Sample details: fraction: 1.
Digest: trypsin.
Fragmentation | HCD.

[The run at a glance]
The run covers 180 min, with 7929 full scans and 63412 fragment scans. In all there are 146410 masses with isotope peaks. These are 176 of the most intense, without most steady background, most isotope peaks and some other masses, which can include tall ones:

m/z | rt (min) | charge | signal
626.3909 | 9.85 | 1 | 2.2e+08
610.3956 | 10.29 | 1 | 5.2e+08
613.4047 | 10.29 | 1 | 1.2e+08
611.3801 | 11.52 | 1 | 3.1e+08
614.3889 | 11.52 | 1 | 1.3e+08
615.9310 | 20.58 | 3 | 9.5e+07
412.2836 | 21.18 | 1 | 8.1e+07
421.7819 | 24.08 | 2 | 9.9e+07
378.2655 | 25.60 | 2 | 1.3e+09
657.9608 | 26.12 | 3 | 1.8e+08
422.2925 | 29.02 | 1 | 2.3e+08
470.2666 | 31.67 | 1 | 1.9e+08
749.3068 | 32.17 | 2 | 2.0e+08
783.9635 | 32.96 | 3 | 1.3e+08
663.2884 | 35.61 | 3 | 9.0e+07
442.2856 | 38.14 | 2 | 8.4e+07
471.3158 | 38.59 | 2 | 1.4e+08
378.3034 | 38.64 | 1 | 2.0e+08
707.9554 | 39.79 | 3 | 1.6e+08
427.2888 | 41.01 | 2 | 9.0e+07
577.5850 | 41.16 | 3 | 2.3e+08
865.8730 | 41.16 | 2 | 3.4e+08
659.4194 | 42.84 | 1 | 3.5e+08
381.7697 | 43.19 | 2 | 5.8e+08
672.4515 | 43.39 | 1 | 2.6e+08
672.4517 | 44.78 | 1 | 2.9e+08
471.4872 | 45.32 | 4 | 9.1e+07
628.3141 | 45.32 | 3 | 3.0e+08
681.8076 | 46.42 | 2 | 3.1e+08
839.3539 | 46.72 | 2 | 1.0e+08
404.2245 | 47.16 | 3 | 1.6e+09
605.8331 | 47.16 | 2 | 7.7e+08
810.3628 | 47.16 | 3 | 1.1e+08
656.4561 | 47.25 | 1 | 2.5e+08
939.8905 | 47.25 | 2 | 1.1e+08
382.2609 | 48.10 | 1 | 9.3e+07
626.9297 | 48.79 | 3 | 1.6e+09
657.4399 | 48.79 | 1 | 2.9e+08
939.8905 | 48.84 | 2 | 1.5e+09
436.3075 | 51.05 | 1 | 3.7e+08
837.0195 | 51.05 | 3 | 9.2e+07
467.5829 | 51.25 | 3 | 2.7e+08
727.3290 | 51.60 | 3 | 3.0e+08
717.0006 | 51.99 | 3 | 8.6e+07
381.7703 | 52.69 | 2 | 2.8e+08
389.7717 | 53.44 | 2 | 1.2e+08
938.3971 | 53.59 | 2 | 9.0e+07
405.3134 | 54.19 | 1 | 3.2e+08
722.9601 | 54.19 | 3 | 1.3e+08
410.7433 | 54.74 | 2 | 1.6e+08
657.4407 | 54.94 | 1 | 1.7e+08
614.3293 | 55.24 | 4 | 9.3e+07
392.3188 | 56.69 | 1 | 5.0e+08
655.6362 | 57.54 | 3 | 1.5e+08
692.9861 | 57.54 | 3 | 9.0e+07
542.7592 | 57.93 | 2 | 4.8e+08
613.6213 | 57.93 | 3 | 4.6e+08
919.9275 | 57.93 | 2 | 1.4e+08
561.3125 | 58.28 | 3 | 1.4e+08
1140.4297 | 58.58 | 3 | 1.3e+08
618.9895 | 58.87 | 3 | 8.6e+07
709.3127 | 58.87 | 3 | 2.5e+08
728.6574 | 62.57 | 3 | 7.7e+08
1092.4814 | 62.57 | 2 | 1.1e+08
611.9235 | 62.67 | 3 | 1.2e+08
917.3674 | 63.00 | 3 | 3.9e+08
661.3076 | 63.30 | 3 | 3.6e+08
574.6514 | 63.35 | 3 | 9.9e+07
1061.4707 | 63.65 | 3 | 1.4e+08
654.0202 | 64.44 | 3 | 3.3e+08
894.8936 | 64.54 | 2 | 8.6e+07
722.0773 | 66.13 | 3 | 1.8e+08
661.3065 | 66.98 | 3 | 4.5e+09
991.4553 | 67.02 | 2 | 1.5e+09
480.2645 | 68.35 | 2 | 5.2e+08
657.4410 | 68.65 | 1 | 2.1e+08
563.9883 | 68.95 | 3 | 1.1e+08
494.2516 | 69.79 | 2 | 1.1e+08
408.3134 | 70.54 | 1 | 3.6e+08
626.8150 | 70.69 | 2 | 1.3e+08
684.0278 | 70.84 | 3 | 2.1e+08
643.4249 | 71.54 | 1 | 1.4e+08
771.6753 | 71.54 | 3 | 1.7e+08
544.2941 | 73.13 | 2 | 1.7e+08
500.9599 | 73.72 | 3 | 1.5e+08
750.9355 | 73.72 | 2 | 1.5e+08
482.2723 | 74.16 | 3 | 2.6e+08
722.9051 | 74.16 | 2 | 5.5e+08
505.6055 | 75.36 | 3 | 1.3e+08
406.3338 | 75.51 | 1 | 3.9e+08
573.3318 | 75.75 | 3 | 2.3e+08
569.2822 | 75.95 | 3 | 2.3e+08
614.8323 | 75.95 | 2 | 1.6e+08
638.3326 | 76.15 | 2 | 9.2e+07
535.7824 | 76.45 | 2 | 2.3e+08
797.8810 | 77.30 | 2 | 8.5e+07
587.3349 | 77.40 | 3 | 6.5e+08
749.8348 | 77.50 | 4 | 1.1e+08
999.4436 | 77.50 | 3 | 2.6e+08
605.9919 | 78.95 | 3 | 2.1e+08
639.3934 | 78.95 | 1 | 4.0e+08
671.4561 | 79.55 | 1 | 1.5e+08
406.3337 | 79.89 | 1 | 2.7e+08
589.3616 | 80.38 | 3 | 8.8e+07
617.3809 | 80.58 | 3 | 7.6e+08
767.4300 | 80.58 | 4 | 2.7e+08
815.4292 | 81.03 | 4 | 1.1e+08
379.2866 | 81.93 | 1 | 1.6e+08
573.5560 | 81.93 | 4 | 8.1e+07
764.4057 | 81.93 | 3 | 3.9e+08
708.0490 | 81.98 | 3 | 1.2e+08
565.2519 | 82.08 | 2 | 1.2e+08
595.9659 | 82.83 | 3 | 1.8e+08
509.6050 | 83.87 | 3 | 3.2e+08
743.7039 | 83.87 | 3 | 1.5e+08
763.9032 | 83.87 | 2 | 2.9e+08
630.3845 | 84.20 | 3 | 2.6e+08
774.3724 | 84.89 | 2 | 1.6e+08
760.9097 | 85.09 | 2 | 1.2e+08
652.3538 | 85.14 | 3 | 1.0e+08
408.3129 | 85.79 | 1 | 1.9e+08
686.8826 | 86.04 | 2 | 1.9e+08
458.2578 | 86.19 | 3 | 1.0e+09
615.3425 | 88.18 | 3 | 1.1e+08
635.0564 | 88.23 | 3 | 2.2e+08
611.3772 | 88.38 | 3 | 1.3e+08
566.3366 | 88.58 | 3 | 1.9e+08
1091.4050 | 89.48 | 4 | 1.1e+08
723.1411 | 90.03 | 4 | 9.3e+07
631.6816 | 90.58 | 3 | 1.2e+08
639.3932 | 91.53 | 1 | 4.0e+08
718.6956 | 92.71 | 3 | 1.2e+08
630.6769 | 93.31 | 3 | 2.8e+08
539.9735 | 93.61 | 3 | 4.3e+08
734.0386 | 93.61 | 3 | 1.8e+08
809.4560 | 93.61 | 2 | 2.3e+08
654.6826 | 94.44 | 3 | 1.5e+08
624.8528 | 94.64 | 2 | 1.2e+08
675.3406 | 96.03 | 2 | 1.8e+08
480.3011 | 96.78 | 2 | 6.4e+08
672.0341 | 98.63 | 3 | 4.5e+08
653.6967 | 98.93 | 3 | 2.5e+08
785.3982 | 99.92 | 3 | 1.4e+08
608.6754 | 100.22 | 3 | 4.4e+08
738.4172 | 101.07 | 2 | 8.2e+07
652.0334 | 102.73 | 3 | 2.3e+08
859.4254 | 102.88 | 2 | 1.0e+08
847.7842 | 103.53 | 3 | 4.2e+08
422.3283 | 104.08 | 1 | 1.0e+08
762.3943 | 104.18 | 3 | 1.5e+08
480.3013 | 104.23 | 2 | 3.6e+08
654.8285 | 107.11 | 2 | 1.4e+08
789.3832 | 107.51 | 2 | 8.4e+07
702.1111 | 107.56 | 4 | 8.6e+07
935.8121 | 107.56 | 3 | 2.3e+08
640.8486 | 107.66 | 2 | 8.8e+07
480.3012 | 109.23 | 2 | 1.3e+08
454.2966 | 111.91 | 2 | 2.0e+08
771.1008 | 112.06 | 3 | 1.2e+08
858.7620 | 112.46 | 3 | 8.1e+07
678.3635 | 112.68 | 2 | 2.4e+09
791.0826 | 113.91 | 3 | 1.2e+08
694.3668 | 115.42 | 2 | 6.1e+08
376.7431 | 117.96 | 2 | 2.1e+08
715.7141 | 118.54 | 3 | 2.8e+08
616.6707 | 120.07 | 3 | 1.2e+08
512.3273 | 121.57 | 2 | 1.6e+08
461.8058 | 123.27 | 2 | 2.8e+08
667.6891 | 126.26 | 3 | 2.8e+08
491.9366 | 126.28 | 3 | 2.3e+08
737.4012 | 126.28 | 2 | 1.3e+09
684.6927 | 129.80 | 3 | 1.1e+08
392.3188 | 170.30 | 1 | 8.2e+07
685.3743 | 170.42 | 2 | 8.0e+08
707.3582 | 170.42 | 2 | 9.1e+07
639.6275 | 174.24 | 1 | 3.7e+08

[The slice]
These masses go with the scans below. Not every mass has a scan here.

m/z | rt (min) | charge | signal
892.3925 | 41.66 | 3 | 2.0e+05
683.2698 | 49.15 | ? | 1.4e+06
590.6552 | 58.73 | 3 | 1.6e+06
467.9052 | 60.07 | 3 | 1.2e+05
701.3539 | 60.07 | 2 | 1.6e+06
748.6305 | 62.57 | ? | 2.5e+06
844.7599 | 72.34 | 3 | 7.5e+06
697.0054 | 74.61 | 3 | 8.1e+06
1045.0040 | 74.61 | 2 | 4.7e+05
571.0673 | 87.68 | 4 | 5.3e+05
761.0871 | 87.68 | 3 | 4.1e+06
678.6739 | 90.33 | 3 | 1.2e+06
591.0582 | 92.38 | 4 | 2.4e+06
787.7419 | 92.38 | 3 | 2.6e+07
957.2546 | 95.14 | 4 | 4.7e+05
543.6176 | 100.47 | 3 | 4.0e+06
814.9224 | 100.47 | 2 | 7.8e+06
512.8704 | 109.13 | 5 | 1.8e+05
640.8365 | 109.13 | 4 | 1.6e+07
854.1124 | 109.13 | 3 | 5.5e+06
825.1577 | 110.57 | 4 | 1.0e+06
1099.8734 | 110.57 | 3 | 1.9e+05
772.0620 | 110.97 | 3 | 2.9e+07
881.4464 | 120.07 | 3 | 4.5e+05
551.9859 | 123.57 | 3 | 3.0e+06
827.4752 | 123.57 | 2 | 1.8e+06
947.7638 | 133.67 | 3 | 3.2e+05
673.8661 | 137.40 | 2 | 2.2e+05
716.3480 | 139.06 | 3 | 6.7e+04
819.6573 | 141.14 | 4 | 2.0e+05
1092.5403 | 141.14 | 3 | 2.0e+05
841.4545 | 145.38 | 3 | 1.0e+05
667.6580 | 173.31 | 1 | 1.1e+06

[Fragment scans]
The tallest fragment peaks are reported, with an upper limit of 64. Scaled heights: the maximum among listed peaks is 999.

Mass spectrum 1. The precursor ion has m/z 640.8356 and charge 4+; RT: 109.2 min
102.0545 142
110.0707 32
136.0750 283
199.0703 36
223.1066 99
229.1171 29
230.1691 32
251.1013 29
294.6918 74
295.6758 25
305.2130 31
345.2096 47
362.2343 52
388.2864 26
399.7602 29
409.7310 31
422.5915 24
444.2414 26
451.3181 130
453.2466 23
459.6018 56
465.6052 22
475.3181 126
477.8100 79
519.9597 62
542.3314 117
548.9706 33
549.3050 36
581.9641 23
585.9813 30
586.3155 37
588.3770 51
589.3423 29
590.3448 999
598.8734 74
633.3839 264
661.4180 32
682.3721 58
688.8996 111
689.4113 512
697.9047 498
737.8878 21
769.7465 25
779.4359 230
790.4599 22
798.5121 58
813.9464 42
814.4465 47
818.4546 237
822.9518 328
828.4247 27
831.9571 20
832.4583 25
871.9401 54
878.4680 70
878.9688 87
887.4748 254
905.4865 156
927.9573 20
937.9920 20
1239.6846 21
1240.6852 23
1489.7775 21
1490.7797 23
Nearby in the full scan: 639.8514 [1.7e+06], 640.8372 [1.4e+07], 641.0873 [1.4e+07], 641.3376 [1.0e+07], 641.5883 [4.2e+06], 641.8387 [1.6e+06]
Ion assignments:
590.3448 → b(3)+
689.4113 → b(4)+
697.9047 → y(9)-H3PO4++
822.9518 → y(11)-H3PO4++
136.0750 → imm. Y
633.3839 → y(8)-H3PO4++
887.4748 → b(6)-H2O+
818.4546 → b(5)+
779.4359 → y(10)-H3PO4++
905.4865 → b(6)+
102.0545 → imm. E
451.3181 → y(1)+
475.3181 → b(2)+
542.3314 → y(6)++
223.1066 → int SY-CO
477.8100 → y(5)++
294.6918 → y(2)++
598.8734 → y(7)++
798.5121 → y(4)+
682.3721 → y(8)++
871.9401 → y(11)++
362.2343 → b(1)+
588.3770 → y(2)+
110.0707 → imm. H
661.4180 → a(4)+
305.2130 → intact tag
229.1171 → int LD
399.7602 → y(4)++
251.1013 → int SY
828.4247 → y(10)++
790.4599 → a(5)+
737.8878 → y(9)-H2O++
937.9920 → b(14)-H3PO4++
Peptide call: [+304.2071]-GLDVESYES[+79.9663]LERPLHK[+304.2071] [99%]

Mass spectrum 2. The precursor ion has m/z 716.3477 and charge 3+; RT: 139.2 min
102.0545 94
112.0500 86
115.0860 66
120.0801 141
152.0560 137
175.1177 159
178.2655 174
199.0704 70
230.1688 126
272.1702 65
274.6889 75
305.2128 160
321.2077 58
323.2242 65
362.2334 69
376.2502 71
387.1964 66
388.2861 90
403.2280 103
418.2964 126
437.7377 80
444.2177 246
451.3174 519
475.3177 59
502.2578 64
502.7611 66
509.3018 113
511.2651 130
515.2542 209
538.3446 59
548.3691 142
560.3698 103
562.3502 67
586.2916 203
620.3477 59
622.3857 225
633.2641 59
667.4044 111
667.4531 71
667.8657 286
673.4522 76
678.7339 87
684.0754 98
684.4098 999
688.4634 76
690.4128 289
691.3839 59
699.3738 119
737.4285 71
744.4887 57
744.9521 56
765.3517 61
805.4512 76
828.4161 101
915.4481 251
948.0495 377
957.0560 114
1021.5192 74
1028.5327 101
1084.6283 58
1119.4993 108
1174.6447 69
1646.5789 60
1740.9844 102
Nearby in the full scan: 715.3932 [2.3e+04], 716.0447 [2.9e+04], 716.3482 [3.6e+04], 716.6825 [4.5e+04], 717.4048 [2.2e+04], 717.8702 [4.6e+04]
Ion assignments:
915.4481 → y(9)+
444.2177 → y(4)+
622.3857 → b(3)+
515.2542 → y(5)+
586.2916 → y(6)+
305.2128 → intact tag
175.1177 → y(1)+
120.0801 → imm. F
699.3738 → y(7)+
509.3018 → b(2)+
1119.4993 → b(7)+
1028.5327 → y(10)+
828.4161 → y(8)+
102.0545 → imm. E
805.4512 → b(5)-H3PO4+
1021.5192 → b(7)-H3PO4+
362.2334 → b(1)+
387.1964 → y(3)+
Peptide call: [+304.2071]-GFLNS[+79.9663]SELSELAAGPDR [95%]

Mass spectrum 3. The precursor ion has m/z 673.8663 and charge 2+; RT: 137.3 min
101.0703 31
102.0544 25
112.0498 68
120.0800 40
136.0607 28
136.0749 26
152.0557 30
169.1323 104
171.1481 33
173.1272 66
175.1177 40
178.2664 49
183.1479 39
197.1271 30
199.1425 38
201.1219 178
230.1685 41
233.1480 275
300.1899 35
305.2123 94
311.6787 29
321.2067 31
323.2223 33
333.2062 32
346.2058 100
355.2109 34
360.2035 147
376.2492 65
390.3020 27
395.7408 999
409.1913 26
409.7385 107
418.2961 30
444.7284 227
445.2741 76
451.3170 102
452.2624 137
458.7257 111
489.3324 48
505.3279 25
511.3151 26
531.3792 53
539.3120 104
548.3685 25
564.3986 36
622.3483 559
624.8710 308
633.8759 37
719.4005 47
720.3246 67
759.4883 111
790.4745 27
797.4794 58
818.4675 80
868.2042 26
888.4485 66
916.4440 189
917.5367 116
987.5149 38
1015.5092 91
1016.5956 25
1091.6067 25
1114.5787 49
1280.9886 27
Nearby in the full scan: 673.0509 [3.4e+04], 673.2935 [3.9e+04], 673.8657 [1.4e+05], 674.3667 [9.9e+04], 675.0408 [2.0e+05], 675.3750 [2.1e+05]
Ion assignments:
622.3483 → b(3)-H3PO4+
624.8710 → precursor-H3PO4++
233.1480 → y(2)+
916.4440 → b(5)+
917.5367 → b(6)-H3PO4+
539.3120 → b(2)+
305.2123 → intact tag
1015.5092 → b(6)+
818.4675 → b(5)-H3PO4+
720.3246 → b(3)+
888.4485 → a(5)+
376.2492 → b(1)+
1114.5787 → b(7)+
719.4005 → b(4)-H3PO4+
987.5149 → a(6)+
300.1899 → int VVT
511.3151 → a(2)+
136.0749 → imm. Y
1016.5956 → b(7)-H3PO4+
Peptide call: [+304.2071]-AYT[+79.9663]PVVVTL [99%]

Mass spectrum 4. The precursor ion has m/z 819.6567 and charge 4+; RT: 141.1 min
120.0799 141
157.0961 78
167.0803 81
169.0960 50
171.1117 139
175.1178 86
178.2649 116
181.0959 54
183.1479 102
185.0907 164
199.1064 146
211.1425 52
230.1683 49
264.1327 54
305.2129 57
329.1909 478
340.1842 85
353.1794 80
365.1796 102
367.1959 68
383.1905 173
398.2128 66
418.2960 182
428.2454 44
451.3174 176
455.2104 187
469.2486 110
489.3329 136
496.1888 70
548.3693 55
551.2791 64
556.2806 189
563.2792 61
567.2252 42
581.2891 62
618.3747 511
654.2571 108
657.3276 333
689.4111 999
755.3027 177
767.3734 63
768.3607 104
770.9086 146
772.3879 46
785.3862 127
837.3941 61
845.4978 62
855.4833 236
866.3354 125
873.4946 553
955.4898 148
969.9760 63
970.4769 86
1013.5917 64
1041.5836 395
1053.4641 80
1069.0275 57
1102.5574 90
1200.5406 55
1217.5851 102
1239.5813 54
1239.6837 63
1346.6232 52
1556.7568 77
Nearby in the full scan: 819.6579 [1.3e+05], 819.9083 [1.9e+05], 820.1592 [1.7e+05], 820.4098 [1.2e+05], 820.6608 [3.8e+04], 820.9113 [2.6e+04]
Ion assignments:
689.4111 → b(4)+
873.4946 → b(6)+
618.3747 → b(3)+
329.1909 → y(3)+
1041.5836 → b(8)+
657.3276 → y(7)-H3PO4+
855.4833 → b(6)-H2O+
556.2806 → y(6)-H3PO4+
455.2104 → int PLED
418.2960 → b(1)+
755.3027 → y(7)+
383.1905 → int PTPS
185.0907 → int PS
955.4898 → y(10)-H3PO4+
199.1064 → int PT
120.0799 → imm. F
171.1117 → int GL
489.3329 → b(2)+
785.3862 → y(8)-H3PO4+
866.3354 → y(8)-NH3+
469.2486 → y(5)-H3PO4+
654.2571 → y(6)+
183.1479 → int PL-CO
1217.5851 → y(12)-H3PO4+
1102.5574 → y(11)-H3PO4+
970.4769 → y(19)-H3PO4++ M+1
175.1178 → y(1)+
340.1842 → int PLE
167.0803 → int PS-H2O
353.1794 → int APSP
1053.4641 → y(10)+
157.0961 → int PS-CO
1556.7568 → y(15)-H3PO4+
496.1888 → y(4)+
367.1959 → int PAPT
398.2128 → y(4)-H3PO4+
551.2791 → int PSPAPT
1013.5917 → a(8)+
969.9760 → y(19)-H3PO4++
1239.6837 → b(10)+
581.2891 → int PTPSPT
845.4978 → a(6)+
1069.0275 → y(21)-H3PO4++
305.2129 → intact tag
1200.5406 → y(11)+
181.0959 → int PT-H2O
211.1425 → int PL
1346.6232 → y(13)-H3PO4+
169.0960 → int AP
567.2252 → y(5)+
Peptide call: [+304.2071]-LAEAPSPAPTPSPTPLEDFGLQTSAS[+79.9663]PGR [99%]

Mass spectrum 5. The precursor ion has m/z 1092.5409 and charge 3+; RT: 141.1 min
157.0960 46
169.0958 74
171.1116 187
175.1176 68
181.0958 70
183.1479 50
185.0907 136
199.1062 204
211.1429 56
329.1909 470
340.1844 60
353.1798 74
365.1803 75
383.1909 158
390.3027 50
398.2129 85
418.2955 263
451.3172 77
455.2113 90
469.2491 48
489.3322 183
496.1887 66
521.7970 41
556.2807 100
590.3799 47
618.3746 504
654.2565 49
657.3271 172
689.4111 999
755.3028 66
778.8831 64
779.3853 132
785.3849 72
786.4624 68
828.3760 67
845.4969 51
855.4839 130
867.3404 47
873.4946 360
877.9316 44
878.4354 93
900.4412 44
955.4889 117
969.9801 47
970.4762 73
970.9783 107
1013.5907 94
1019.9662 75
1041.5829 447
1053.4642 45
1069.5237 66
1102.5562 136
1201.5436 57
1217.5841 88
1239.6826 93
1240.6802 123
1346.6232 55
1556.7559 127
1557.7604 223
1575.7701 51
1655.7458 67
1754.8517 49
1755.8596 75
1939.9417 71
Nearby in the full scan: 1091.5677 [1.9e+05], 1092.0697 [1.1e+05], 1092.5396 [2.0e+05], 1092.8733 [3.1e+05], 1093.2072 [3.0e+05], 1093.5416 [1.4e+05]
The same neutral mass as scan 4, in a different charge state and at about the same time. Shared peaks include scan 4's b(8)+, b(10)+, y(1)+, y(3)+, y(4)+, y(6)+, y(7)+ and y(10)+.
Ion assignments:
689.4111 → b(4)+
618.3746 → b(3)+
329.1909 → y(3)+
1041.5829 → b(8)+
873.4946 → b(6)+
418.2955 → b(1)+
1557.7604 → y(15)-H3PO4+ M+1
199.1062 → int PT
171.1116 → int GL
489.3322 → b(2)+
657.3271 → y(7)-H3PO4+
383.1909 → int PTPS
1102.5562 → y(11)-H3PO4+
185.0907 → int PS
855.4839 → b(6)-H2O+
1556.7559 → y(15)-H3PO4+
1240.6802 → b(10)+ M+1
955.4889 → y(10)-H3PO4+
970.9783 → y(19)-H3PO4++ M+2
556.2807 → y(6)-H3PO4+
1013.5907 → a(8)+
1239.6826 → b(10)+
455.2113 → int PLED
1217.5841 → y(12)-H3PO4+
398.2129 → y(4)-H3PO4+
1755.8596 → y(17)-H3PO4+ M+1
169.0958 → int AP
353.1798 → int APSP
970.4762 → y(19)-H3PO4++ M+1
785.3849 → y(8)-H3PO4+
181.0958 → int PT-H2O
175.1176 → y(1)+
786.4624 → b(5)+
755.3028 → y(7)+
496.1887 → y(4)+
778.8831 → y(15)-H3PO4++
340.1844 → int PLE
211.1429 → int PL
1346.6232 → y(13)-H3PO4+
845.4969 → a(6)+
183.1479 → int PL-CO
390.3027 → a(1)+
1754.8517 → y(17)-H3PO4+
654.2565 → y(6)+
469.2491 → y(5)-H3PO4+
590.3799 → a(3)+
969.9801 → y(19)-H3PO4++
157.0960 → int PS-CO
1053.4642 → y(10)+
877.9316 → y(17)-H3PO4++
Peptide call: [+304.2071]-LAEAPSPAPTPSPTPLEDFGLQTSAS[+79.9663]PGR [99%]

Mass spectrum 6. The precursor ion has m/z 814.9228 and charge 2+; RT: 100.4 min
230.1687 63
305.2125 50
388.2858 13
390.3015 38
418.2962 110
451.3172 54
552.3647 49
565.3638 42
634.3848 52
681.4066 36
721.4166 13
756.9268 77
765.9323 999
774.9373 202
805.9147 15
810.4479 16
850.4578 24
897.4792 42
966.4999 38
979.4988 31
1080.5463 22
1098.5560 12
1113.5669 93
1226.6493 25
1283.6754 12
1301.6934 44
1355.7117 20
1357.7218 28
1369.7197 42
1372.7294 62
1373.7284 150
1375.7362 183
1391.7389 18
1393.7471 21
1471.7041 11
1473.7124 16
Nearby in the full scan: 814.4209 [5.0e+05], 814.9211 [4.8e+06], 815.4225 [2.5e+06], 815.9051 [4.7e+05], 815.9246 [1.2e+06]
Ion assignments:
765.9323 → precursor-H3PO4++
418.2962 → b(1)+
1113.5669 → y(7)-H3PO4+
451.3172 → y(1)+
634.3848 → b(3)-H3PO4+
305.2125 → intact tag
552.3647 → y(2)+
565.3638 → b(2)+
897.4792 → y(5)+
390.3015 → a(1)+
966.4999 → y(6)-H3PO4+
681.4066 → y(3)+
979.4988 → b(6)-H3PO4+
850.4578 → b(5)-H3PO4+
1080.5463 → b(7)-H3PO4+
810.4479 → y(4)+
805.9147 → precursor-H2O++
721.4166 → b(4)-H3PO4+
Peptide call: [+304.2071]-LFS[+79.9663]SEETK[+304.2071] [98%]

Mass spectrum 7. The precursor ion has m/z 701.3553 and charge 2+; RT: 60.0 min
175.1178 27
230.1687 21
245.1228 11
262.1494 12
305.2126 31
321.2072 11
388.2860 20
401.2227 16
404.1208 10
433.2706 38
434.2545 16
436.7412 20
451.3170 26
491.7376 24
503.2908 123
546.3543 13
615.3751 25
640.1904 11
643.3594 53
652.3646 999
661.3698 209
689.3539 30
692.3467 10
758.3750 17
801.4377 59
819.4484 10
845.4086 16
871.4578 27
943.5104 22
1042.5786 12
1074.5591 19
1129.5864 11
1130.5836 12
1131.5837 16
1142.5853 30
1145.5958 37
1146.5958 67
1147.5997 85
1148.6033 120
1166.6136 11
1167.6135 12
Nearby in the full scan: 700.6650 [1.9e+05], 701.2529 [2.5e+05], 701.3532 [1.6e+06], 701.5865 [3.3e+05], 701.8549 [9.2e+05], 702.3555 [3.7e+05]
Ion assignments:
652.3646 → precursor-H3PO4++
503.2908 → y(5)+
801.4377 → b(5)-H3PO4+
433.2706 → b(1)+
305.2126 → intact tag
689.3539 → y(7)+
871.4578 → y(9)-H3PO4+
175.1178 → y(1)+
615.3751 → b(3)-H3PO4+
943.5104 → b(7)-H3PO4+
758.3750 → y(8)-H3PO4+
546.3543 → b(2)+
262.1494 → y(2)+
1042.5786 → b(8)-H3PO4+
245.1228 → y(2)-NH3+
692.3467 → precursor-H2O++
Peptide call: [+304.2071]-QLS[+79.9663]ADAAVSR [99%]

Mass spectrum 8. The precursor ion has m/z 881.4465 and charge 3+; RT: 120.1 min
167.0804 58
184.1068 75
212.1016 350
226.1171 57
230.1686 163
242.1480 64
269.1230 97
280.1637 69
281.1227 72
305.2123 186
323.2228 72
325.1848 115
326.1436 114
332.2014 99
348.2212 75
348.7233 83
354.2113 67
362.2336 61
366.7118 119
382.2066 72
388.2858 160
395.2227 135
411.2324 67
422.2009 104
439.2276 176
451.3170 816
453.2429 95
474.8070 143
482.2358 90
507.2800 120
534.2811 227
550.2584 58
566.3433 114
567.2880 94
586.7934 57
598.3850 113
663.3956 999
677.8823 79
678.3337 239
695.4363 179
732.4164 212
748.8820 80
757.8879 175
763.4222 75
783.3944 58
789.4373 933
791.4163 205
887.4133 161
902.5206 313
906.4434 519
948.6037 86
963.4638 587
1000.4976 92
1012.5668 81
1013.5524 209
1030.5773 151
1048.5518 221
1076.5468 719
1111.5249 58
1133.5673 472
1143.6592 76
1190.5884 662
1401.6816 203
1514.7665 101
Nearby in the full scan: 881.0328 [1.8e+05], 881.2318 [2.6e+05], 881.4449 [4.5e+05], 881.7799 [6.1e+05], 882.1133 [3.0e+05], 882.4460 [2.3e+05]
Ion assignments:
663.3956 → y(3)+
789.4373 → y(5)-H3PO4+
451.3170 → y(1)+
1076.5468 → b(9)+
1190.5884 → b(11)+
963.4638 → b(8)+
906.4434 → b(7)+
1133.5673 → b(10)+
212.1016 → int PN
902.5206 → y(6)-H3PO4+
678.3337 → b(5)+
534.2811 → b(3)+
1048.5518 → a(9)+
732.4164 → y(4)-H3PO4+
791.4163 → b(6)+
1401.6816 → b(13)+
305.2123 → intact tag
887.4133 → y(5)+
1030.5773 → y(7)-H3PO4+
395.2227 → y(5)-H3PO4++
366.7118 → y(4)-H3PO4++
325.1848 → int PNI
326.1436 → int GGPN
566.3433 → y(2)+
1514.7665 → b(14)+
332.2014 → y(3)++
269.1230 → int GPN
453.2429 → int PNIQ
1000.4976 → y(6)+
677.8823 → y(10)-H3PO4++
1143.6592 → y(8)-H3PO4+
184.1068 → int PN-CO
763.4222 → a(6)+
382.2066 → int GPNI
242.1480 → int IQ
362.2336 → b(1)+
1111.5249 → y(7)-NH3+
Peptide call: [+304.2071]-GGDSGLDGLGGPNIQLGS[+79.9663]PDK[+304.2071] [99%]

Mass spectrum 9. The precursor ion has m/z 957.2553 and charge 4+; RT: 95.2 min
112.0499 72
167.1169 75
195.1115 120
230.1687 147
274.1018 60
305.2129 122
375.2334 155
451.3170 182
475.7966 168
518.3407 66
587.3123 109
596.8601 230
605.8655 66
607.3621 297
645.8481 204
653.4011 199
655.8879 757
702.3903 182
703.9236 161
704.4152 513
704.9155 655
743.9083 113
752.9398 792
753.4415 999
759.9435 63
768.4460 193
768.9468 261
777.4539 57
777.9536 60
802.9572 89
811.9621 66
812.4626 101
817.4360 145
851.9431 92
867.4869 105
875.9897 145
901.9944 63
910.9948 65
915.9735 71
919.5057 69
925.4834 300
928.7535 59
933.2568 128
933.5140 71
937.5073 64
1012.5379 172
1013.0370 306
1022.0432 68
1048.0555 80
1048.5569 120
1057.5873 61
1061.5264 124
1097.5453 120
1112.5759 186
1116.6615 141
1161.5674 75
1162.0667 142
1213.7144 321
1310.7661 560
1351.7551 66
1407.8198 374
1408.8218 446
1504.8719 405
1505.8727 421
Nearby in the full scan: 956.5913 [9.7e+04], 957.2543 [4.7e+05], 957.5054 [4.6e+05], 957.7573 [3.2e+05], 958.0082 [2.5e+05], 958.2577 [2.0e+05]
Ion assignments:
753.4415 → y(11)++ M+1
752.9398 → y(11)++
655.8879 → y(9)++
704.9155 → y(10)++ M+1
1310.7661 → y(9)+
704.4152 → y(10)++
1408.8218 → y(10)+ M+1
1505.8727 → y(11)+ M+1
1504.8719 → y(11)+
1407.8198 → y(10)+
1213.7144 → y(8)+
1013.0370 → b(14)-H3PO4++ M+1
607.3621 → y(8)++
768.9468 → b(9)-H3PO4++ M+1
596.8601 → b(6)-H3PO4++
645.8481 → b(6)++
653.4011 → b(7)-H3PO4++
768.4460 → b(9)-H3PO4++
1112.5759 → b(16)-H3PO4++
702.3903 → b(7)++
1012.5379 → b(14)-H3PO4++
475.7966 → b(4)-H3PO4++
703.9236 → b(8)-H3PO4++
375.2334 → y(3)+
817.4360 → b(9)++
875.9897 → b(11)-H3PO4++
1162.0667 → b(16)++ M+1
1116.6615 → y(7)+
1061.5264 → b(14)++
305.2129 → intact tag
195.1115 → int PP
1048.5569 → b(4)+
743.9083 → b(8)-H2O++
587.3123 → y(5)+
812.4626 → b(10)-H3PO4++ M+1
851.9431 → b(10)-H2O++
1048.0555 → b(15)-H3PO4++
167.1169 → int PP-CO
1161.5674 → b(16)++
915.9735 → b(11)-H2O++
919.5057 → b(12)-H3PO4++
811.9621 → b(10)-H3PO4++
274.1018 → int SAD
Peptide call: [+304.2071]-S[+79.9663]K[+304.2071]GSLEITESQSADAEPPPPPK[+304.2071]PDLSR [80%]; or [+304.2071]-SK[+304.2071]GS[+79.9663]LEITESQSADAEPPPPPK[+304.2071]PDLSR [15%]

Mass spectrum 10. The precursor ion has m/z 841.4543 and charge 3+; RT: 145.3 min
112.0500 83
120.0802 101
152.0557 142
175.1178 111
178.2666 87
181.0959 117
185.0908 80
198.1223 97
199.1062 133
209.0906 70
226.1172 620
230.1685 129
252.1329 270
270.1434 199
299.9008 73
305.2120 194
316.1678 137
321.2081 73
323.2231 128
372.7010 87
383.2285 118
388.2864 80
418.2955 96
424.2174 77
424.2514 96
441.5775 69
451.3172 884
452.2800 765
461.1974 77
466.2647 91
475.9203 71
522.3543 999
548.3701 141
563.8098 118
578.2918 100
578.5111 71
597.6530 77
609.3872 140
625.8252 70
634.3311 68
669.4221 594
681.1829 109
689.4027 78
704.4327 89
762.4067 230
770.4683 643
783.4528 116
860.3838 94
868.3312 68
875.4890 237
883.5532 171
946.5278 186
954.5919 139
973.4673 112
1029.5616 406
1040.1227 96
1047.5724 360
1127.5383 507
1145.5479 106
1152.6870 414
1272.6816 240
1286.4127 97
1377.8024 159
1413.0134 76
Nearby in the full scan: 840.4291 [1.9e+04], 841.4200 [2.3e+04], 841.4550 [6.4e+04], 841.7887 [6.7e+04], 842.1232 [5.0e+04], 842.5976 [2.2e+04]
Ion assignments:
522.3543 → y(2)+
451.3172 → y(1)+
452.2800 → b(1)+
770.4683 → y(4)+
226.1172 → int PQ
669.4221 → y(3)+
1127.5383 → b(8)-H2O+
1152.6870 → y(8)+
1047.5724 → b(8)-H3PO4+
252.1329 → int ATP-H2O
1272.6816 → b(10)-H3PO4+
875.4890 → b(6)-H3PO4+
762.4067 → b(5)-H3PO4+
270.1434 → int ATP
305.2120 → intact tag
946.5278 → b(7)-H3PO4+
883.5532 → y(5)+
1377.8024 → y(10)+
954.5919 → y(6)+
199.1062 → int TP
383.2285 → int LATP
181.0959 → int TP-H2O
973.4673 → b(6)+
1145.5479 → b(8)+
120.0802 → imm. F
198.1223 → int PQ-CO
860.3838 → b(5)+
185.0908 → int PS
689.4027 → y(10)++
424.2174 → int TPQP
Peptide call: [+304.2071]-FPSS[+79.9663]GLATPQPTALTFAK[+304.2071] [50%]; or [+304.2071]-FPS[+79.9663]SGLATPQPTALTFAK[+304.2071] [50%]

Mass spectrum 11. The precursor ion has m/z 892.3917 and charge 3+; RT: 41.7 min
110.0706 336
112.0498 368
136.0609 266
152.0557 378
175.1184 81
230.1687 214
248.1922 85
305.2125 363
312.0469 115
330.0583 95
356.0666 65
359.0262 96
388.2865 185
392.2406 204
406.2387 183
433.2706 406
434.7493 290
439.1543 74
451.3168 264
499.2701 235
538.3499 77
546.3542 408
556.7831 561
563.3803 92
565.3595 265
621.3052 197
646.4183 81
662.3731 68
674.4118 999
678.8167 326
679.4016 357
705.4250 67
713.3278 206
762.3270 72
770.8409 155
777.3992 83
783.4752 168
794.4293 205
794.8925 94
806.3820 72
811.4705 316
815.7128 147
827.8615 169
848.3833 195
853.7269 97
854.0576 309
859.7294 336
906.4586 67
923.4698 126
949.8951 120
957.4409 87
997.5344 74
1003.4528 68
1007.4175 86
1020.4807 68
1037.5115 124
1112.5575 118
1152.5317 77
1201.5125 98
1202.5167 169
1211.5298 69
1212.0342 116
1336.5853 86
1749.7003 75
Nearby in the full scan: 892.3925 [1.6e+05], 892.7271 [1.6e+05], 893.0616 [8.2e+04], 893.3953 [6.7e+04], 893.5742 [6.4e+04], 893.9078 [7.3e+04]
Ion assignments:
674.4118 → b(3)+
556.7831 → b(7)++
546.3542 → b(2)+
433.2706 → b(1)+
305.2125 → intact tag
679.4016 → y(3)+
859.7294 → precursor-H3PO4+++
110.0706 → imm. H
678.8167 → b(9)++
811.4705 → b(4)+
434.7493 → b(5)++
565.3595 → y(2)+
499.2701 → b(6)++
713.3278 → b(10)-H3PO4++
794.4293 → y(4)+
621.3052 → b(8)++
406.2387 → b(4)++
827.8615 → b(12)-H3PO4++
783.4752 → a(4)+
770.8409 → b(11)-H3PO4++
923.4698 → y(5)+
1037.5115 → y(6)+
949.8951 → b(14)-H3PO4++
1112.5575 → b(7)+
1336.5853 → y(9)-H3PO4+
777.3992 → y(4)-NH3+
646.4183 → a(3)+
1152.5317 → y(7)+
997.5344 → b(6)+
439.1543 → int HGED
662.3731 → y(3)-NH3+
1020.4807 → y(6)-NH3+
Peptide call: [+304.2071]-QLQHGEDEDS[+79.9663]DNEDNK[+304.2071]N [99%]

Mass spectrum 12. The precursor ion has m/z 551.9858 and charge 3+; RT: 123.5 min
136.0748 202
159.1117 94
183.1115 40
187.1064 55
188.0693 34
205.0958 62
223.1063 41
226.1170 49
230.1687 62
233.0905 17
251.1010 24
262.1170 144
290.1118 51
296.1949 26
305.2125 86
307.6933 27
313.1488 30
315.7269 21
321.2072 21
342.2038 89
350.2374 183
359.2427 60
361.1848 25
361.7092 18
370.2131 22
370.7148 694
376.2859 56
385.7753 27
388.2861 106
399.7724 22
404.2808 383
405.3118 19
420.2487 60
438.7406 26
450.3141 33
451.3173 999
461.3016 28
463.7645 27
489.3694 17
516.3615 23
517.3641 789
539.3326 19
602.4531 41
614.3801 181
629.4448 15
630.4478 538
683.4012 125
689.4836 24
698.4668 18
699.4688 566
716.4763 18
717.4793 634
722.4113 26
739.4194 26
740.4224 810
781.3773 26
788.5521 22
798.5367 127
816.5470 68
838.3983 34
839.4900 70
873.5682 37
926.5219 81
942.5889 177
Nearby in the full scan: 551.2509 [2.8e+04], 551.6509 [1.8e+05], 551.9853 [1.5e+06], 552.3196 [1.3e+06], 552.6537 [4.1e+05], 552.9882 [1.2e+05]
Ion assignments:
451.3173 → y(1)+
740.4224 → y(4)-H3PO4+
517.3641 → b(2)+
370.7148 → y(4)-H3PO4++
717.4793 → b(4)+
699.4688 → b(4)-H2O+
630.4478 → b(3)+
404.2808 → b(1)+
136.0748 → imm. Y
614.3801 → y(2)+
942.5889 → b(7)-H3PO4+
798.5367 → b(5)-H2O+
683.4012 → y(3)-H3PO4+
159.1117 → int SV-CO
342.2038 → y(3)-H3PO4++
305.2125 → intact tag
926.5219 → y(6)-H3PO4+
839.4900 → y(5)-H3PO4+
816.5470 → b(5)+
420.2487 → y(5)-H3PO4++
376.2859 → a(1)+
187.1064 → int SV
602.4531 → a(3)+
873.5682 → b(6)+
838.3983 → y(4)+
463.7645 → y(6)-H3PO4++
307.6933 → y(2)++
781.3773 → y(3)+
689.4836 → a(4)+
788.5521 → a(5)+
489.3694 → a(2)+
Peptide call: [+304.2071]-VLISVGS[+79.9663]YK[+304.2071] [99%]

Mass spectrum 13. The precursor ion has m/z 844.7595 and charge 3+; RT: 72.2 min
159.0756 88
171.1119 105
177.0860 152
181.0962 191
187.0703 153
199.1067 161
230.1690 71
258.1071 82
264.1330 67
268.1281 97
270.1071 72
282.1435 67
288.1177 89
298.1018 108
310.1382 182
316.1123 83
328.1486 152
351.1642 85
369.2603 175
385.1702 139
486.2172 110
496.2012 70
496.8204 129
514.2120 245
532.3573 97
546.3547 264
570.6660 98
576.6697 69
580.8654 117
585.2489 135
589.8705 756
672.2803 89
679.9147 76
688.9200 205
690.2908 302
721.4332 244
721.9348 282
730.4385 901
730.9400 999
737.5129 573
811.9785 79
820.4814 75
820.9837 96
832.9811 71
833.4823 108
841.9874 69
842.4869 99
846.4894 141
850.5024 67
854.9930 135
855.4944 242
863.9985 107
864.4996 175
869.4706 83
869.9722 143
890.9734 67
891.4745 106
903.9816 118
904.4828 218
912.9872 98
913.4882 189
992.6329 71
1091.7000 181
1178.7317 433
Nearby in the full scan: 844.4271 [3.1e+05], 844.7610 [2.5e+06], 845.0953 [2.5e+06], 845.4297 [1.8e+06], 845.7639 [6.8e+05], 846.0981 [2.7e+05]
Ion assignments:
730.9400 → b(9)-H3PO4++ M+1
730.4385 → b(9)-H3PO4++
589.8705 → b(6)++
737.5129 → b(1)+
1178.7317 → b(6)+
690.2908 → y(7)+
546.3547 → b(5)++
514.2120 → int PTEGE
688.9200 → b(8)++
181.0962 → int PT-H2O
913.4882 → b(12)-H2O++ M+1
310.1382 → int PTE-H2O
1091.7000 → b(5)+
369.2603 → b(1)++
199.1067 → int PT
187.0703 → int EG
328.1486 → int PTE
177.0860 → y(2)+
869.9722 → b(11)-H2O++ M+1
385.1702 → int PTEG
585.2489 → int PTEGEA
496.8204 → b(4)++
580.8654 → b(6)-H2O++
298.1018 → int EGE-H2O
171.1119 → int PT-CO
912.9872 → b(12)-H2O++
288.1177 → y(3)-H2O+
672.2803 → y(7)-H2O+
159.0756 → y(2)-H2O+
869.4706 → b(11)-H2O++
316.1123 → int EGE
258.1071 → int GEA
679.9147 → b(8)-H2O++
992.6329 → b(4)+
Peptide call: [+304.2071]-K[+304.2071]PASVSPTT[+79.9663]PTSPTEGEAS [75%]; or [+304.2071]-K[+304.2071]PASVSPT[+79.9663]TPTSPTEGEAS [5%]

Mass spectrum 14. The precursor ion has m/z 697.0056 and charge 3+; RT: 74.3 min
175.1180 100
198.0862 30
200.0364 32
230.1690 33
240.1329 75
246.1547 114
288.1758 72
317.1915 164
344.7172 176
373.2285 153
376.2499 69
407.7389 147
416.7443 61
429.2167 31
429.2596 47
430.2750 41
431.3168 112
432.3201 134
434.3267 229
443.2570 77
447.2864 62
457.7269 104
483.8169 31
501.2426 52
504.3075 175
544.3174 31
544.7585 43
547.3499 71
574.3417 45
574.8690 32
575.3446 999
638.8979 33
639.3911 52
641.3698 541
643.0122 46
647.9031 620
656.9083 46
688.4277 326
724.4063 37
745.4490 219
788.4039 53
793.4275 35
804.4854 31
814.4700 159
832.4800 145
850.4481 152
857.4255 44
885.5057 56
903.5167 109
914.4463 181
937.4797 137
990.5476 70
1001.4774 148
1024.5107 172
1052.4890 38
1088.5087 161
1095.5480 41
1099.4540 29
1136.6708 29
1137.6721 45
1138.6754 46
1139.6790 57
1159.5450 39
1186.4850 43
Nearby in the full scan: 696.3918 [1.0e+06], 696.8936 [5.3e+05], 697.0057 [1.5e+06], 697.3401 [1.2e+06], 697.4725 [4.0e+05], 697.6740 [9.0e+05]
Ion assignments:
575.3446 → b(4)+
641.3698 → y(6)+
688.4277 → b(5)+
745.4490 → b(6)+
914.4463 → y(9)-H3PO4+
504.3075 → b(3)+
317.1915 → y(3)+
1088.5087 → y(11)-H3PO4+
814.4700 → b(7)-H2O+
1001.4774 → y(10)-H3PO4+
832.4800 → b(7)+
246.1547 → y(2)+
903.5167 → b(8)+
457.7269 → y(9)-H3PO4++
175.1180 → y(1)+
547.3499 → a(4)+
990.5476 → b(9)+
376.2499 → b(1)+
447.2864 → b(2)+
885.5057 → b(8)-H2O+
788.4039 → y(7)+
501.2426 → y(10)-H3PO4++
857.4255 → y(8)-H3PO4+
544.7585 → y(11)-H3PO4++
1186.4850 → y(11)+
430.2750 → y(4)+
1159.5450 → y(12)-H3PO4+
724.4063 → y(7)-CH4SO+
544.3174 → y(5)+
429.2167 → y(8)-H3PO4++
804.4854 → a(7)+
1099.4540 → y(10)+
Peptide call: [+304.2071]-AAGALGSASSGS[+79.9663]M[+15.9949]PNLAAR [99%]

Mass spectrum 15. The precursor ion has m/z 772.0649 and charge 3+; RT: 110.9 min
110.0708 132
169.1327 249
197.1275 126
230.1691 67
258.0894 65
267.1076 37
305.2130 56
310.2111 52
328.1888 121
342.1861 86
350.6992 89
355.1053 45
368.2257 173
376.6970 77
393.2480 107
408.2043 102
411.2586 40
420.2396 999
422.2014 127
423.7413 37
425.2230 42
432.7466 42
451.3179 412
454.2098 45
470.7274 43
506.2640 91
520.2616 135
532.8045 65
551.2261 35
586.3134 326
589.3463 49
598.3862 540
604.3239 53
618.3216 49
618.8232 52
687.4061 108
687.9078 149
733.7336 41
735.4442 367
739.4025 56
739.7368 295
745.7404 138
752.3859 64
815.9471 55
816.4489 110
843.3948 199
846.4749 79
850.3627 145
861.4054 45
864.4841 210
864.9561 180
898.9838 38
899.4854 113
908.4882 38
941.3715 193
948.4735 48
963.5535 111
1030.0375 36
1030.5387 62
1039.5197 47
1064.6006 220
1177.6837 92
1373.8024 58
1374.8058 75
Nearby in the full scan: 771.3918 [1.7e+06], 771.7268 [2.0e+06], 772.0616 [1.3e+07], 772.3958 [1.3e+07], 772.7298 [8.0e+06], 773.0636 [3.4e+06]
Ion assignments:
420.2396 → b(1)+
598.3862 → y(2)+
451.3179 → y(1)+
735.4442 → y(3)+
586.3134 → b(3)-H3PO4+
169.1327 → int PV-CO
1064.6006 → y(6)+
864.4841 → y(4)+
843.3948 → b(5)-H3PO4+
941.3715 → b(5)+
368.2257 → y(3)++
687.9078 → y(9)++ M+1
110.0708 → imm. H
197.1275 → int PV
963.5535 → y(5)+
687.4061 → y(9)++
1177.6837 → y(7)+
846.4749 → y(4)-H2O+
1374.8058 → y(9)+ M+1
258.0894 → int PC[+57.0215]
532.8045 → y(6)++
1373.8024 → y(9)+
739.4025 → precursor-H3PO4+++
305.2130 → intact tag
815.9471 → y(11)++
310.2111 → int PVI
589.3463 → y(7)++
1039.5197 → b(7)-H3PO4+
454.2098 → int PC[+57.0215]PV
432.7466 → y(4)++
411.2586 → int PVIT
898.9838 → y(13)-H3PO4++
423.7413 → y(4)-H2O++
267.1076 → int EH
Peptide call: [+304.2071]-DPS[+79.9663]PC[+57.0215]PVITVEHFK[+304.2071] [98%]

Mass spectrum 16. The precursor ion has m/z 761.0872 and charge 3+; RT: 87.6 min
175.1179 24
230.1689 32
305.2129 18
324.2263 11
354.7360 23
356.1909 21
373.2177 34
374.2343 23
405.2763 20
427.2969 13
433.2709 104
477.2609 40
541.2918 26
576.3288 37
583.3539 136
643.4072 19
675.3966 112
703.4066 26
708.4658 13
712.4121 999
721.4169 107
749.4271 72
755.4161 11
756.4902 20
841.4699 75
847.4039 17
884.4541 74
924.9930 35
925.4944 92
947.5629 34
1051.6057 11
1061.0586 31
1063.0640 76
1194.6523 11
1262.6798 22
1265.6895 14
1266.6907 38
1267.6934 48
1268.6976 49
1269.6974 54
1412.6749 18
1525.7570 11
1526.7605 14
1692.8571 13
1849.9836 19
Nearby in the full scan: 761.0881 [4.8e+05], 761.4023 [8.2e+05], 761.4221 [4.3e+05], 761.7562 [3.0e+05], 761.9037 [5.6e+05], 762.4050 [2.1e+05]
Ion assignments:
433.2709 → b(1)+
924.9930 → y(13)++
541.2918 → y(6)++
175.1179 → y(1)+
354.7360 → y(3)++
756.4902 → b(4)+
405.2763 → a(1)+
643.4072 → b(3)+
305.2129 → intact tag
1412.6749 → y(9)+
1526.7605 → y(10)+ M+1
708.4658 → y(3)+
755.4161 → precursor-NH3+++
1525.7570 → y(10)+
Peptide call: [+304.2071]-QPLLLSEDEEDTK[+304.2071]R [90%]

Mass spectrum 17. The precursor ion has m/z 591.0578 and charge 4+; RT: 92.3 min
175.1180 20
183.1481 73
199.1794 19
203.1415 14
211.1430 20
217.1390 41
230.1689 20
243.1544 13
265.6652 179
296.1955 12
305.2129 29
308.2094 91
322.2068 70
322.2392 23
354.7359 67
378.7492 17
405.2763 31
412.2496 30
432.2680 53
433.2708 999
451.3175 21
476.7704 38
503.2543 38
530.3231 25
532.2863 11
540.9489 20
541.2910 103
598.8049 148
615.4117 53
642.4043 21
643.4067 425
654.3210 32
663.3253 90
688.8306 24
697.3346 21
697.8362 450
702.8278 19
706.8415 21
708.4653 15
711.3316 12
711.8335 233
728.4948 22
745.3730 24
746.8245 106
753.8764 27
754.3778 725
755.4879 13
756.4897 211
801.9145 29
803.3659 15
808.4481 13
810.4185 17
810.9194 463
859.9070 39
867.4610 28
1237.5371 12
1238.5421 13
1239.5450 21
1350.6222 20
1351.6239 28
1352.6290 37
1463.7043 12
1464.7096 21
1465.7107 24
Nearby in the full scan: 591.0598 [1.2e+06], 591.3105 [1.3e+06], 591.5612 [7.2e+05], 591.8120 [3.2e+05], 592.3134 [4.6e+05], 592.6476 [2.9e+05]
Compared with scan 16, this peptide measures about 79.96 Da heavier. Recurring here: that scan's b(1)+, b(3)+, b(4)+, y(1)+, y(3)+, y(3)++ and y(6)++.
Ion assignments:
433.2708 → b(1)+
754.3778 → y(10)-H3PO4++
810.9194 → y(11)-H3PO4++
697.8362 → y(9)-H3PO4++
643.4067 → b(3)+
756.4897 → b(4)+
598.8049 → y(7)++
746.8245 → y(9)++
541.2910 → y(6)++
663.3253 → y(8)++
183.1481 → int PL-CO
354.7359 → y(3)++
615.4117 → a(3)+
859.9070 → y(11)++
476.7704 → y(5)++
654.3210 → y(8)-H2O++
405.2763 → a(1)+
412.2496 → y(4)++
305.2129 → intact tag
867.4610 → y(12)-H3PO4++
530.3231 → b(2)+
728.4948 → a(4)+
175.1180 → y(1)+
211.1430 → int PL
708.4653 → y(3)+
803.3659 → y(10)++
203.1415 → y(2)+++
532.2863 → y(6)-H2O++
Peptide call: [+304.2071]-QPLLLS[+79.9663]EDEEDTK[+304.2071]R [95%]

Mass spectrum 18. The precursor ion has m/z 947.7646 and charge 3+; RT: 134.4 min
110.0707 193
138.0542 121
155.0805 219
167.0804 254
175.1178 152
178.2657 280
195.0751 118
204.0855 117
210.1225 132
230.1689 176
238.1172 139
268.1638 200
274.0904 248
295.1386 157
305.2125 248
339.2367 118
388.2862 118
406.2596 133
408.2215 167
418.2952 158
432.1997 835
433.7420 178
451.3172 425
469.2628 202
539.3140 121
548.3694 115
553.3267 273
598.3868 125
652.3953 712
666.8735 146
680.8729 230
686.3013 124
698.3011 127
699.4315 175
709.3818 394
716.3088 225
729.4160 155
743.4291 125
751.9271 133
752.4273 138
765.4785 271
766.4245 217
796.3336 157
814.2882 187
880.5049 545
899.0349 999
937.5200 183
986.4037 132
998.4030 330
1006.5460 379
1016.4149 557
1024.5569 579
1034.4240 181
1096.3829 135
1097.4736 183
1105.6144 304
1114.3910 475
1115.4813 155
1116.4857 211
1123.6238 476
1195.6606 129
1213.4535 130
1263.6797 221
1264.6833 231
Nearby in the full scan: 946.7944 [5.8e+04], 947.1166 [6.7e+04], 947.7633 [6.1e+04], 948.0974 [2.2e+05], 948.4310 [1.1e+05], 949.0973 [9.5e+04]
Ion assignments:
432.1997 → y(3)+
652.3953 → b(3)+
1024.5569 → b(7)+
1016.4149 → y(11)-H3PO4+
880.5049 → b(5)+
1123.6238 → b(8)+
1114.3910 → y(11)+
1006.5460 → b(7)-H2O+
1105.6144 → b(8)-H2O+
553.3267 → b(2)+
765.4785 → b(4)+
305.2125 → intact tag
1264.6833 → b(10)-H3PO4+ M+1
716.3088 → y(7)-H3PO4+
1263.6797 → b(10)-H3PO4+
155.0805 → int PG
1116.4857 → y(12)-H3PO4+ M+1
268.1638 → int PGL
814.2882 → y(7)+
937.5200 → b(6)+
1115.4813 → y(12)-H3PO4+
175.1178 → y(1)+
1096.3829 → y(11)-H2O+
406.2596 → b(1)+
1213.4535 → y(12)+
Peptide call: [+304.2071]-TFVLDGSVAS[+79.9663]PGLVGGADGGST[+79.9663]PC[+57.0215]R [70%]; or [+304.2071]-TFVLDGSVAS[+79.9663]PGLVGGADGGS[+79.9663]TPC[+57.0215]R [25%]

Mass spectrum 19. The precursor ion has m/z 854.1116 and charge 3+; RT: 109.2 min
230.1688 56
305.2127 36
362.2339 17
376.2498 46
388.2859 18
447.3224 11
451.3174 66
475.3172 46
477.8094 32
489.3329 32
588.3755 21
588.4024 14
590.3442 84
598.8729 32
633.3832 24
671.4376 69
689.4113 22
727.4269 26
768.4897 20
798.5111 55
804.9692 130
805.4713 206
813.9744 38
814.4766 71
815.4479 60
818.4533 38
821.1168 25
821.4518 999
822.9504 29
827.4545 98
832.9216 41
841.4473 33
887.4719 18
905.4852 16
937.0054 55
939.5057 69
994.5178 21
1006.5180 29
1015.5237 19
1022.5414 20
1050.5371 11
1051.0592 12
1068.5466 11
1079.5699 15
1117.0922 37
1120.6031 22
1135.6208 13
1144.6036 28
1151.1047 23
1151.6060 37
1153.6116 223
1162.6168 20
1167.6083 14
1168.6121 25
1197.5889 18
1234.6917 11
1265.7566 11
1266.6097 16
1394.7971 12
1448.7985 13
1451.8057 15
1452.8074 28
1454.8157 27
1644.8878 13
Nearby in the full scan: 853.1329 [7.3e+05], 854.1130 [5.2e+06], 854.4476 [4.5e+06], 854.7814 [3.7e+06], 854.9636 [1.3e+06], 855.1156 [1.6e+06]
Same neutral mass as scan 1, at another charge and at about the same time. The peaks in common include scan 1's b(4)+, b(5)+, b(6)+, y(1)+, y(2)+, y(4)+, y(5)++ and y(7)++.
Ion assignments:
821.4518 → precursor-H3PO4+++
590.3442 → b(3)+
451.3174 → y(1)+
798.5111 → y(4)+
937.0054 → y(13)-H3PO4++
475.3172 → b(2)+
832.9216 → b(12)-H3PO4++
818.4533 → b(5)+
305.2127 → intact tag
598.8729 → y(7)++
477.8094 → y(5)++
822.9504 → y(11)-H3PO4++
1006.5180 → b(15)-H3PO4++
633.3832 → y(8)-H3PO4++
689.4113 → b(4)+
588.3755 → y(2)+
994.5178 → y(14)-H3PO4++
887.4719 → b(6)-H2O+
1197.5889 → b(8)+
362.2339 → b(1)+
905.4852 → b(6)+
1266.6097 → b(9)-H3PO4+
1644.8878 → y(11)-H3PO4+
1051.0592 → y(15)-H3PO4++
1394.7971 → y(9)-H3PO4+
447.3224 → a(2)+
1265.7566 → y(8)-H3PO4+
1050.5371 → b(7)-H2O+
1068.5466 → b(7)+
Peptide call: [+304.2071]-GLDVESYES[+79.9663]LERPLHK[+304.2071] [99%]

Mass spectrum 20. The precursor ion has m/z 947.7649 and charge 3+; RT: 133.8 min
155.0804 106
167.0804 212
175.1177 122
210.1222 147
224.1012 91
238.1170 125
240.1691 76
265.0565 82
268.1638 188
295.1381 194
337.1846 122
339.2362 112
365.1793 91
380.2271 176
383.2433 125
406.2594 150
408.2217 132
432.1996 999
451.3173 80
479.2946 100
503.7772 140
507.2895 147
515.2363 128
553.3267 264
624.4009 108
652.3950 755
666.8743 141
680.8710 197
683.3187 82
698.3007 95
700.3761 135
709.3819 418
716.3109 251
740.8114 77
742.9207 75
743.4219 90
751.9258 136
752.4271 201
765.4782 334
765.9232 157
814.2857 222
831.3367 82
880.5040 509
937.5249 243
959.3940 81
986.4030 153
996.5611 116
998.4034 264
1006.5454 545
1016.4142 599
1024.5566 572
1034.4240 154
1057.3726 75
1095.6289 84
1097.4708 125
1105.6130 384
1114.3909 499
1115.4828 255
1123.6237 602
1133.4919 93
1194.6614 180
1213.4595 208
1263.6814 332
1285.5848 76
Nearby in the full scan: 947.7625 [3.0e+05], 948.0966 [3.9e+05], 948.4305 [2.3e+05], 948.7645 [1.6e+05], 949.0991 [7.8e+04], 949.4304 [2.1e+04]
Ion assignments:
432.1996 → y(3)+
652.3950 → b(3)+
1123.6237 → b(8)+
1016.4142 → y(11)-H3PO4+
1024.5566 → b(7)+
1006.5454 → b(7)-H2O+
880.5040 → b(5)+
1114.3909 → y(11)+
1105.6130 → b(8)-H2O+
765.4782 → b(4)+
1263.6814 → b(10)-H3PO4+
553.3267 → b(2)+
1115.4828 → y(12)-H3PO4+
716.3109 → y(7)-H3PO4+
937.5249 → b(6)+
814.2857 → y(7)+
1213.4595 → y(12)+
268.1638 → int PGL
1194.6614 → b(9)+
406.2594 → b(1)+
515.2363 → y(4)-H3PO4+
175.1177 → y(1)+
996.5611 → a(7)+
624.4009 → a(3)+
155.0804 → int PG
1095.6289 → a(8)+
265.0565 → int S[+79.9663]P
831.3367 → y(8)-H3PO4+
959.3940 → y(10)-H3PO4+
740.8114 → y(15)++
1285.5848 → y(14)-H3PO4+
1057.3726 → y(10)+
Peptide call: [+304.2071]-TFVLDGSVAS[+79.9663]PGLVGGADGGST[+79.9663]PC[+57.0215]R [95%]

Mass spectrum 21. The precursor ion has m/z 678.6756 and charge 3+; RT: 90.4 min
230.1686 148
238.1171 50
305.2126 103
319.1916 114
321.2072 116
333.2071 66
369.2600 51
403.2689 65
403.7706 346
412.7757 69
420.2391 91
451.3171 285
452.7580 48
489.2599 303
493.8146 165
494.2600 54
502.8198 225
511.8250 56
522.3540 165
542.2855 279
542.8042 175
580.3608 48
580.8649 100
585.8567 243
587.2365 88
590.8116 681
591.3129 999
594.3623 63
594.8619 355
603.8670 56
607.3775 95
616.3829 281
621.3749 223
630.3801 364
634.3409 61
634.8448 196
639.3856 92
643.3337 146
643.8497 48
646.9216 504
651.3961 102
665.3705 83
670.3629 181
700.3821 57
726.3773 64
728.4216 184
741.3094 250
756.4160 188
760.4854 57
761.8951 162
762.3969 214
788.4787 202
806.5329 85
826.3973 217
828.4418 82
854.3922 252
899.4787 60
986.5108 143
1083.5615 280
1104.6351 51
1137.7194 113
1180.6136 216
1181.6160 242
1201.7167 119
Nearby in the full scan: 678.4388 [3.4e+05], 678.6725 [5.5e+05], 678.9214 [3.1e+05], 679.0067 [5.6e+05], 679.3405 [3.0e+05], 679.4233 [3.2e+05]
Ion assignments:
590.8116 → y(11)++
489.2599 → b(2)-H3PO4+
1083.5615 → y(10)+
542.2855 → y(10)++
854.3922 → b(5)+
741.3094 → b(4)+
1181.6160 → y(11)+ M+1
826.3973 → a(5)+
1180.6136 → y(11)+
756.4160 → b(5)-H3PO4+
643.3337 → b(4)-H3PO4+
986.5108 → y(9)+
305.2126 → intact tag
420.2391 → b(1)+
587.2365 → b(2)+
828.4418 → y(7)+
899.4787 → y(8)+
700.3821 → y(5)+
Peptide call: [+304.2071]-DS[+79.9663]PGIPPSAGAHQLFR [99%]

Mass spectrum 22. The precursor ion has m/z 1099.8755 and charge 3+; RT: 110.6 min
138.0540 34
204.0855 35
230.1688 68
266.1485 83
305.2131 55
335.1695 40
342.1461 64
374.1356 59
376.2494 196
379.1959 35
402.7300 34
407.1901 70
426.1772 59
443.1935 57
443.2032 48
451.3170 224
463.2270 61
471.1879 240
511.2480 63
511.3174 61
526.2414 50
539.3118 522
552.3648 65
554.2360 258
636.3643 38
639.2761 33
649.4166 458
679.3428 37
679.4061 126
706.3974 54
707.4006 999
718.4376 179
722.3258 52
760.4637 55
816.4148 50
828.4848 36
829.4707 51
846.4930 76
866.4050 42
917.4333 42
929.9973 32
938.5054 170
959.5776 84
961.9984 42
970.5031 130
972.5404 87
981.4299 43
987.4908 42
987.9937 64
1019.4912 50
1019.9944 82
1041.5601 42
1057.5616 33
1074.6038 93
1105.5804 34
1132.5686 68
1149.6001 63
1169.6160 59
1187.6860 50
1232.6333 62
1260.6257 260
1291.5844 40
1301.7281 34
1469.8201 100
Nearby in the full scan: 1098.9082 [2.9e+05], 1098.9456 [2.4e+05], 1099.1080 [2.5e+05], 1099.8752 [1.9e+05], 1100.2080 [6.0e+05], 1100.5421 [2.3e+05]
Ion assignments:
707.4006 → b(4)+
539.3118 → b(2)+
649.4166 → y(3)+
1260.6257 → b(9)+
554.2360 → int PPAC[+57.0215]Q
471.1879 → int PPM[+15.9949]E
451.3170 → y(1)+
376.2494 → b(1)+
718.4376 → y(4)-H3PO4+
970.5031 → y(15)-H3PO4++
679.4061 → a(4)+
1469.8201 → y(11)-H3PO4+
1074.6038 → y(7)-H3PO4+
972.5404 → b(7)+
959.5776 → y(6)-H3PO4+
266.1485 → int PAP
1019.9944 → y(15)++ M+1
846.4930 → y(5)-H3PO4+
1132.5686 → b(8)+
552.3648 → y(2)+
342.1461 → int PPM[+15.9949]
987.9937 → y(15)-CH4SO++ M+1
511.2480 → int PANLD
1232.6333 → a(9)+
511.3174 → a(2)+
374.1356 → int PM[+15.9949]E
426.1772 → int PPAC[+57.0215]
305.2131 → intact tag
816.4148 → y(4)+
1187.6860 → y(8)-H3PO4+
1019.4912 → y(15)++
987.4908 → y(15)-CH4SO++
636.3643 → b(3)+
1301.7281 → y(9)-H3PO4+
639.2761 → int PPM[+15.9949]EPA
1057.5616 → y(6)+
Peptide call: [+304.2071]-AYPAPPAC[+57.0215]QPPM[+15.9949]EPANLDLQS[+79.9663]PTK[+304.2071] [99%]

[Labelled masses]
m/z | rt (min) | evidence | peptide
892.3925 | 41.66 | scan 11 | [+304.2071]-QLQHGEDEDS[+79.9663]DNEDNK[+304.2071]N
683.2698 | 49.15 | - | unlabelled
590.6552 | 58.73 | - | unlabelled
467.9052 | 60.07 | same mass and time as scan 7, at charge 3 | [+304.2071]-QLS[+79.9663]ADAAVSR
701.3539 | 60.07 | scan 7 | [+304.2071]-QLS[+79.9663]ADAAVSR
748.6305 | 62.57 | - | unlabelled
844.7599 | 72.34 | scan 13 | [+304.2071]-K[+304.2071]PASVSPTT[+79.9663]PTSPTEGEAS (site uncertain)
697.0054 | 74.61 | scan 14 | [+304.2071]-AAGALGSASSGS[+79.9663]M[+15.9949]PNLAAR
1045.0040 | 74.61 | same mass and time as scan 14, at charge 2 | [+304.2071]-AAGALGSASSGS[+79.9663]M[+15.9949]PNLAAR
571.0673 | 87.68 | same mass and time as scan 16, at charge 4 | [+304.2071]-QPLLLSEDEEDTK[+304.2071]R
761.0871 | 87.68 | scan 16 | [+304.2071]-QPLLLSEDEEDTK[+304.2071]R
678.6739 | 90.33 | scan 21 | [+304.2071]-DS[+79.9663]PGIPPSAGAHQLFR
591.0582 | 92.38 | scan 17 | [+304.2071]-QPLLLS[+79.9663]EDEEDTK[+304.2071]R
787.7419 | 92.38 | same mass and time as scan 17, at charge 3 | [+304.2071]-QPLLLS[+79.9663]EDEEDTK[+304.2071]R
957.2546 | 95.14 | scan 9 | [+304.2071]-S[+79.9663]K[+304.2071]GSLEITESQSADAEPPPPPK[+304.2071]PDLSR (site uncertain)
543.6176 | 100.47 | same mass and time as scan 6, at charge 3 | [+304.2071]-LFS[+79.9663]SEETK[+304.2071]
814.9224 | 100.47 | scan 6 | [+304.2071]-LFS[+79.9663]SEETK[+304.2071]
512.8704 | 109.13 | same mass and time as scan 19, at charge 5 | [+304.2071]-GLDVESYES[+79.9663]LERPLHK[+304.2071]
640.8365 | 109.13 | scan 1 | [+304.2071]-GLDVESYES[+79.9663]LERPLHK[+304.2071]
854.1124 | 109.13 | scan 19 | [+304.2071]-GLDVESYES[+79.9663]LERPLHK[+304.2071]
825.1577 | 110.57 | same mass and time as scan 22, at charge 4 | [+304.2071]-AYPAPPAC[+57.0215]QPPM[+15.9949]EPANLDLQS[+79.9663]PTK[+304.2071]
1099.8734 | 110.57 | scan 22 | [+304.2071]-AYPAPPAC[+57.0215]QPPM[+15.9949]EPANLDLQS[+79.9663]PTK[+304.2071]
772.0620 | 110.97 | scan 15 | [+304.2071]-DPS[+79.9663]PC[+57.0215]PVITVEHFK[+304.2071]
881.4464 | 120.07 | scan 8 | [+304.2071]-GGDSGLDGLGGPNIQLGS[+79.9663]PDK[+304.2071]
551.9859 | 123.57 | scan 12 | [+304.2071]-VLISVGS[+79.9663]YK[+304.2071]
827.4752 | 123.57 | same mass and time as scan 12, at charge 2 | [+304.2071]-VLISVGS[+79.9663]YK[+304.2071]
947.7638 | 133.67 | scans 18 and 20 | [+304.2071]-TFVLDGSVAS[+79.9663]PGLVGGADGGST[+79.9663]PC[+57.0215]R
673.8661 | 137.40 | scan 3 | [+304.2071]-AYT[+79.9663]PVVVTL
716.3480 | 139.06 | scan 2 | [+304.2071]-GFLNS[+79.9663]SELSELAAGPDR
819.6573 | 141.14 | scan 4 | [+304.2071]-LAEAPSPAPTPSPTPLEDFGLQTSAS[+79.9663]PGR
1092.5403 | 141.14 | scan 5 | [+304.2071]-LAEAPSPAPTPSPTPLEDFGLQTSAS[+79.9663]PGR
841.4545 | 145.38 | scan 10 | [+304.2071]-FPSS[+79.9663]GLATPQPTALTFAK[+304.2071] (site uncertain)
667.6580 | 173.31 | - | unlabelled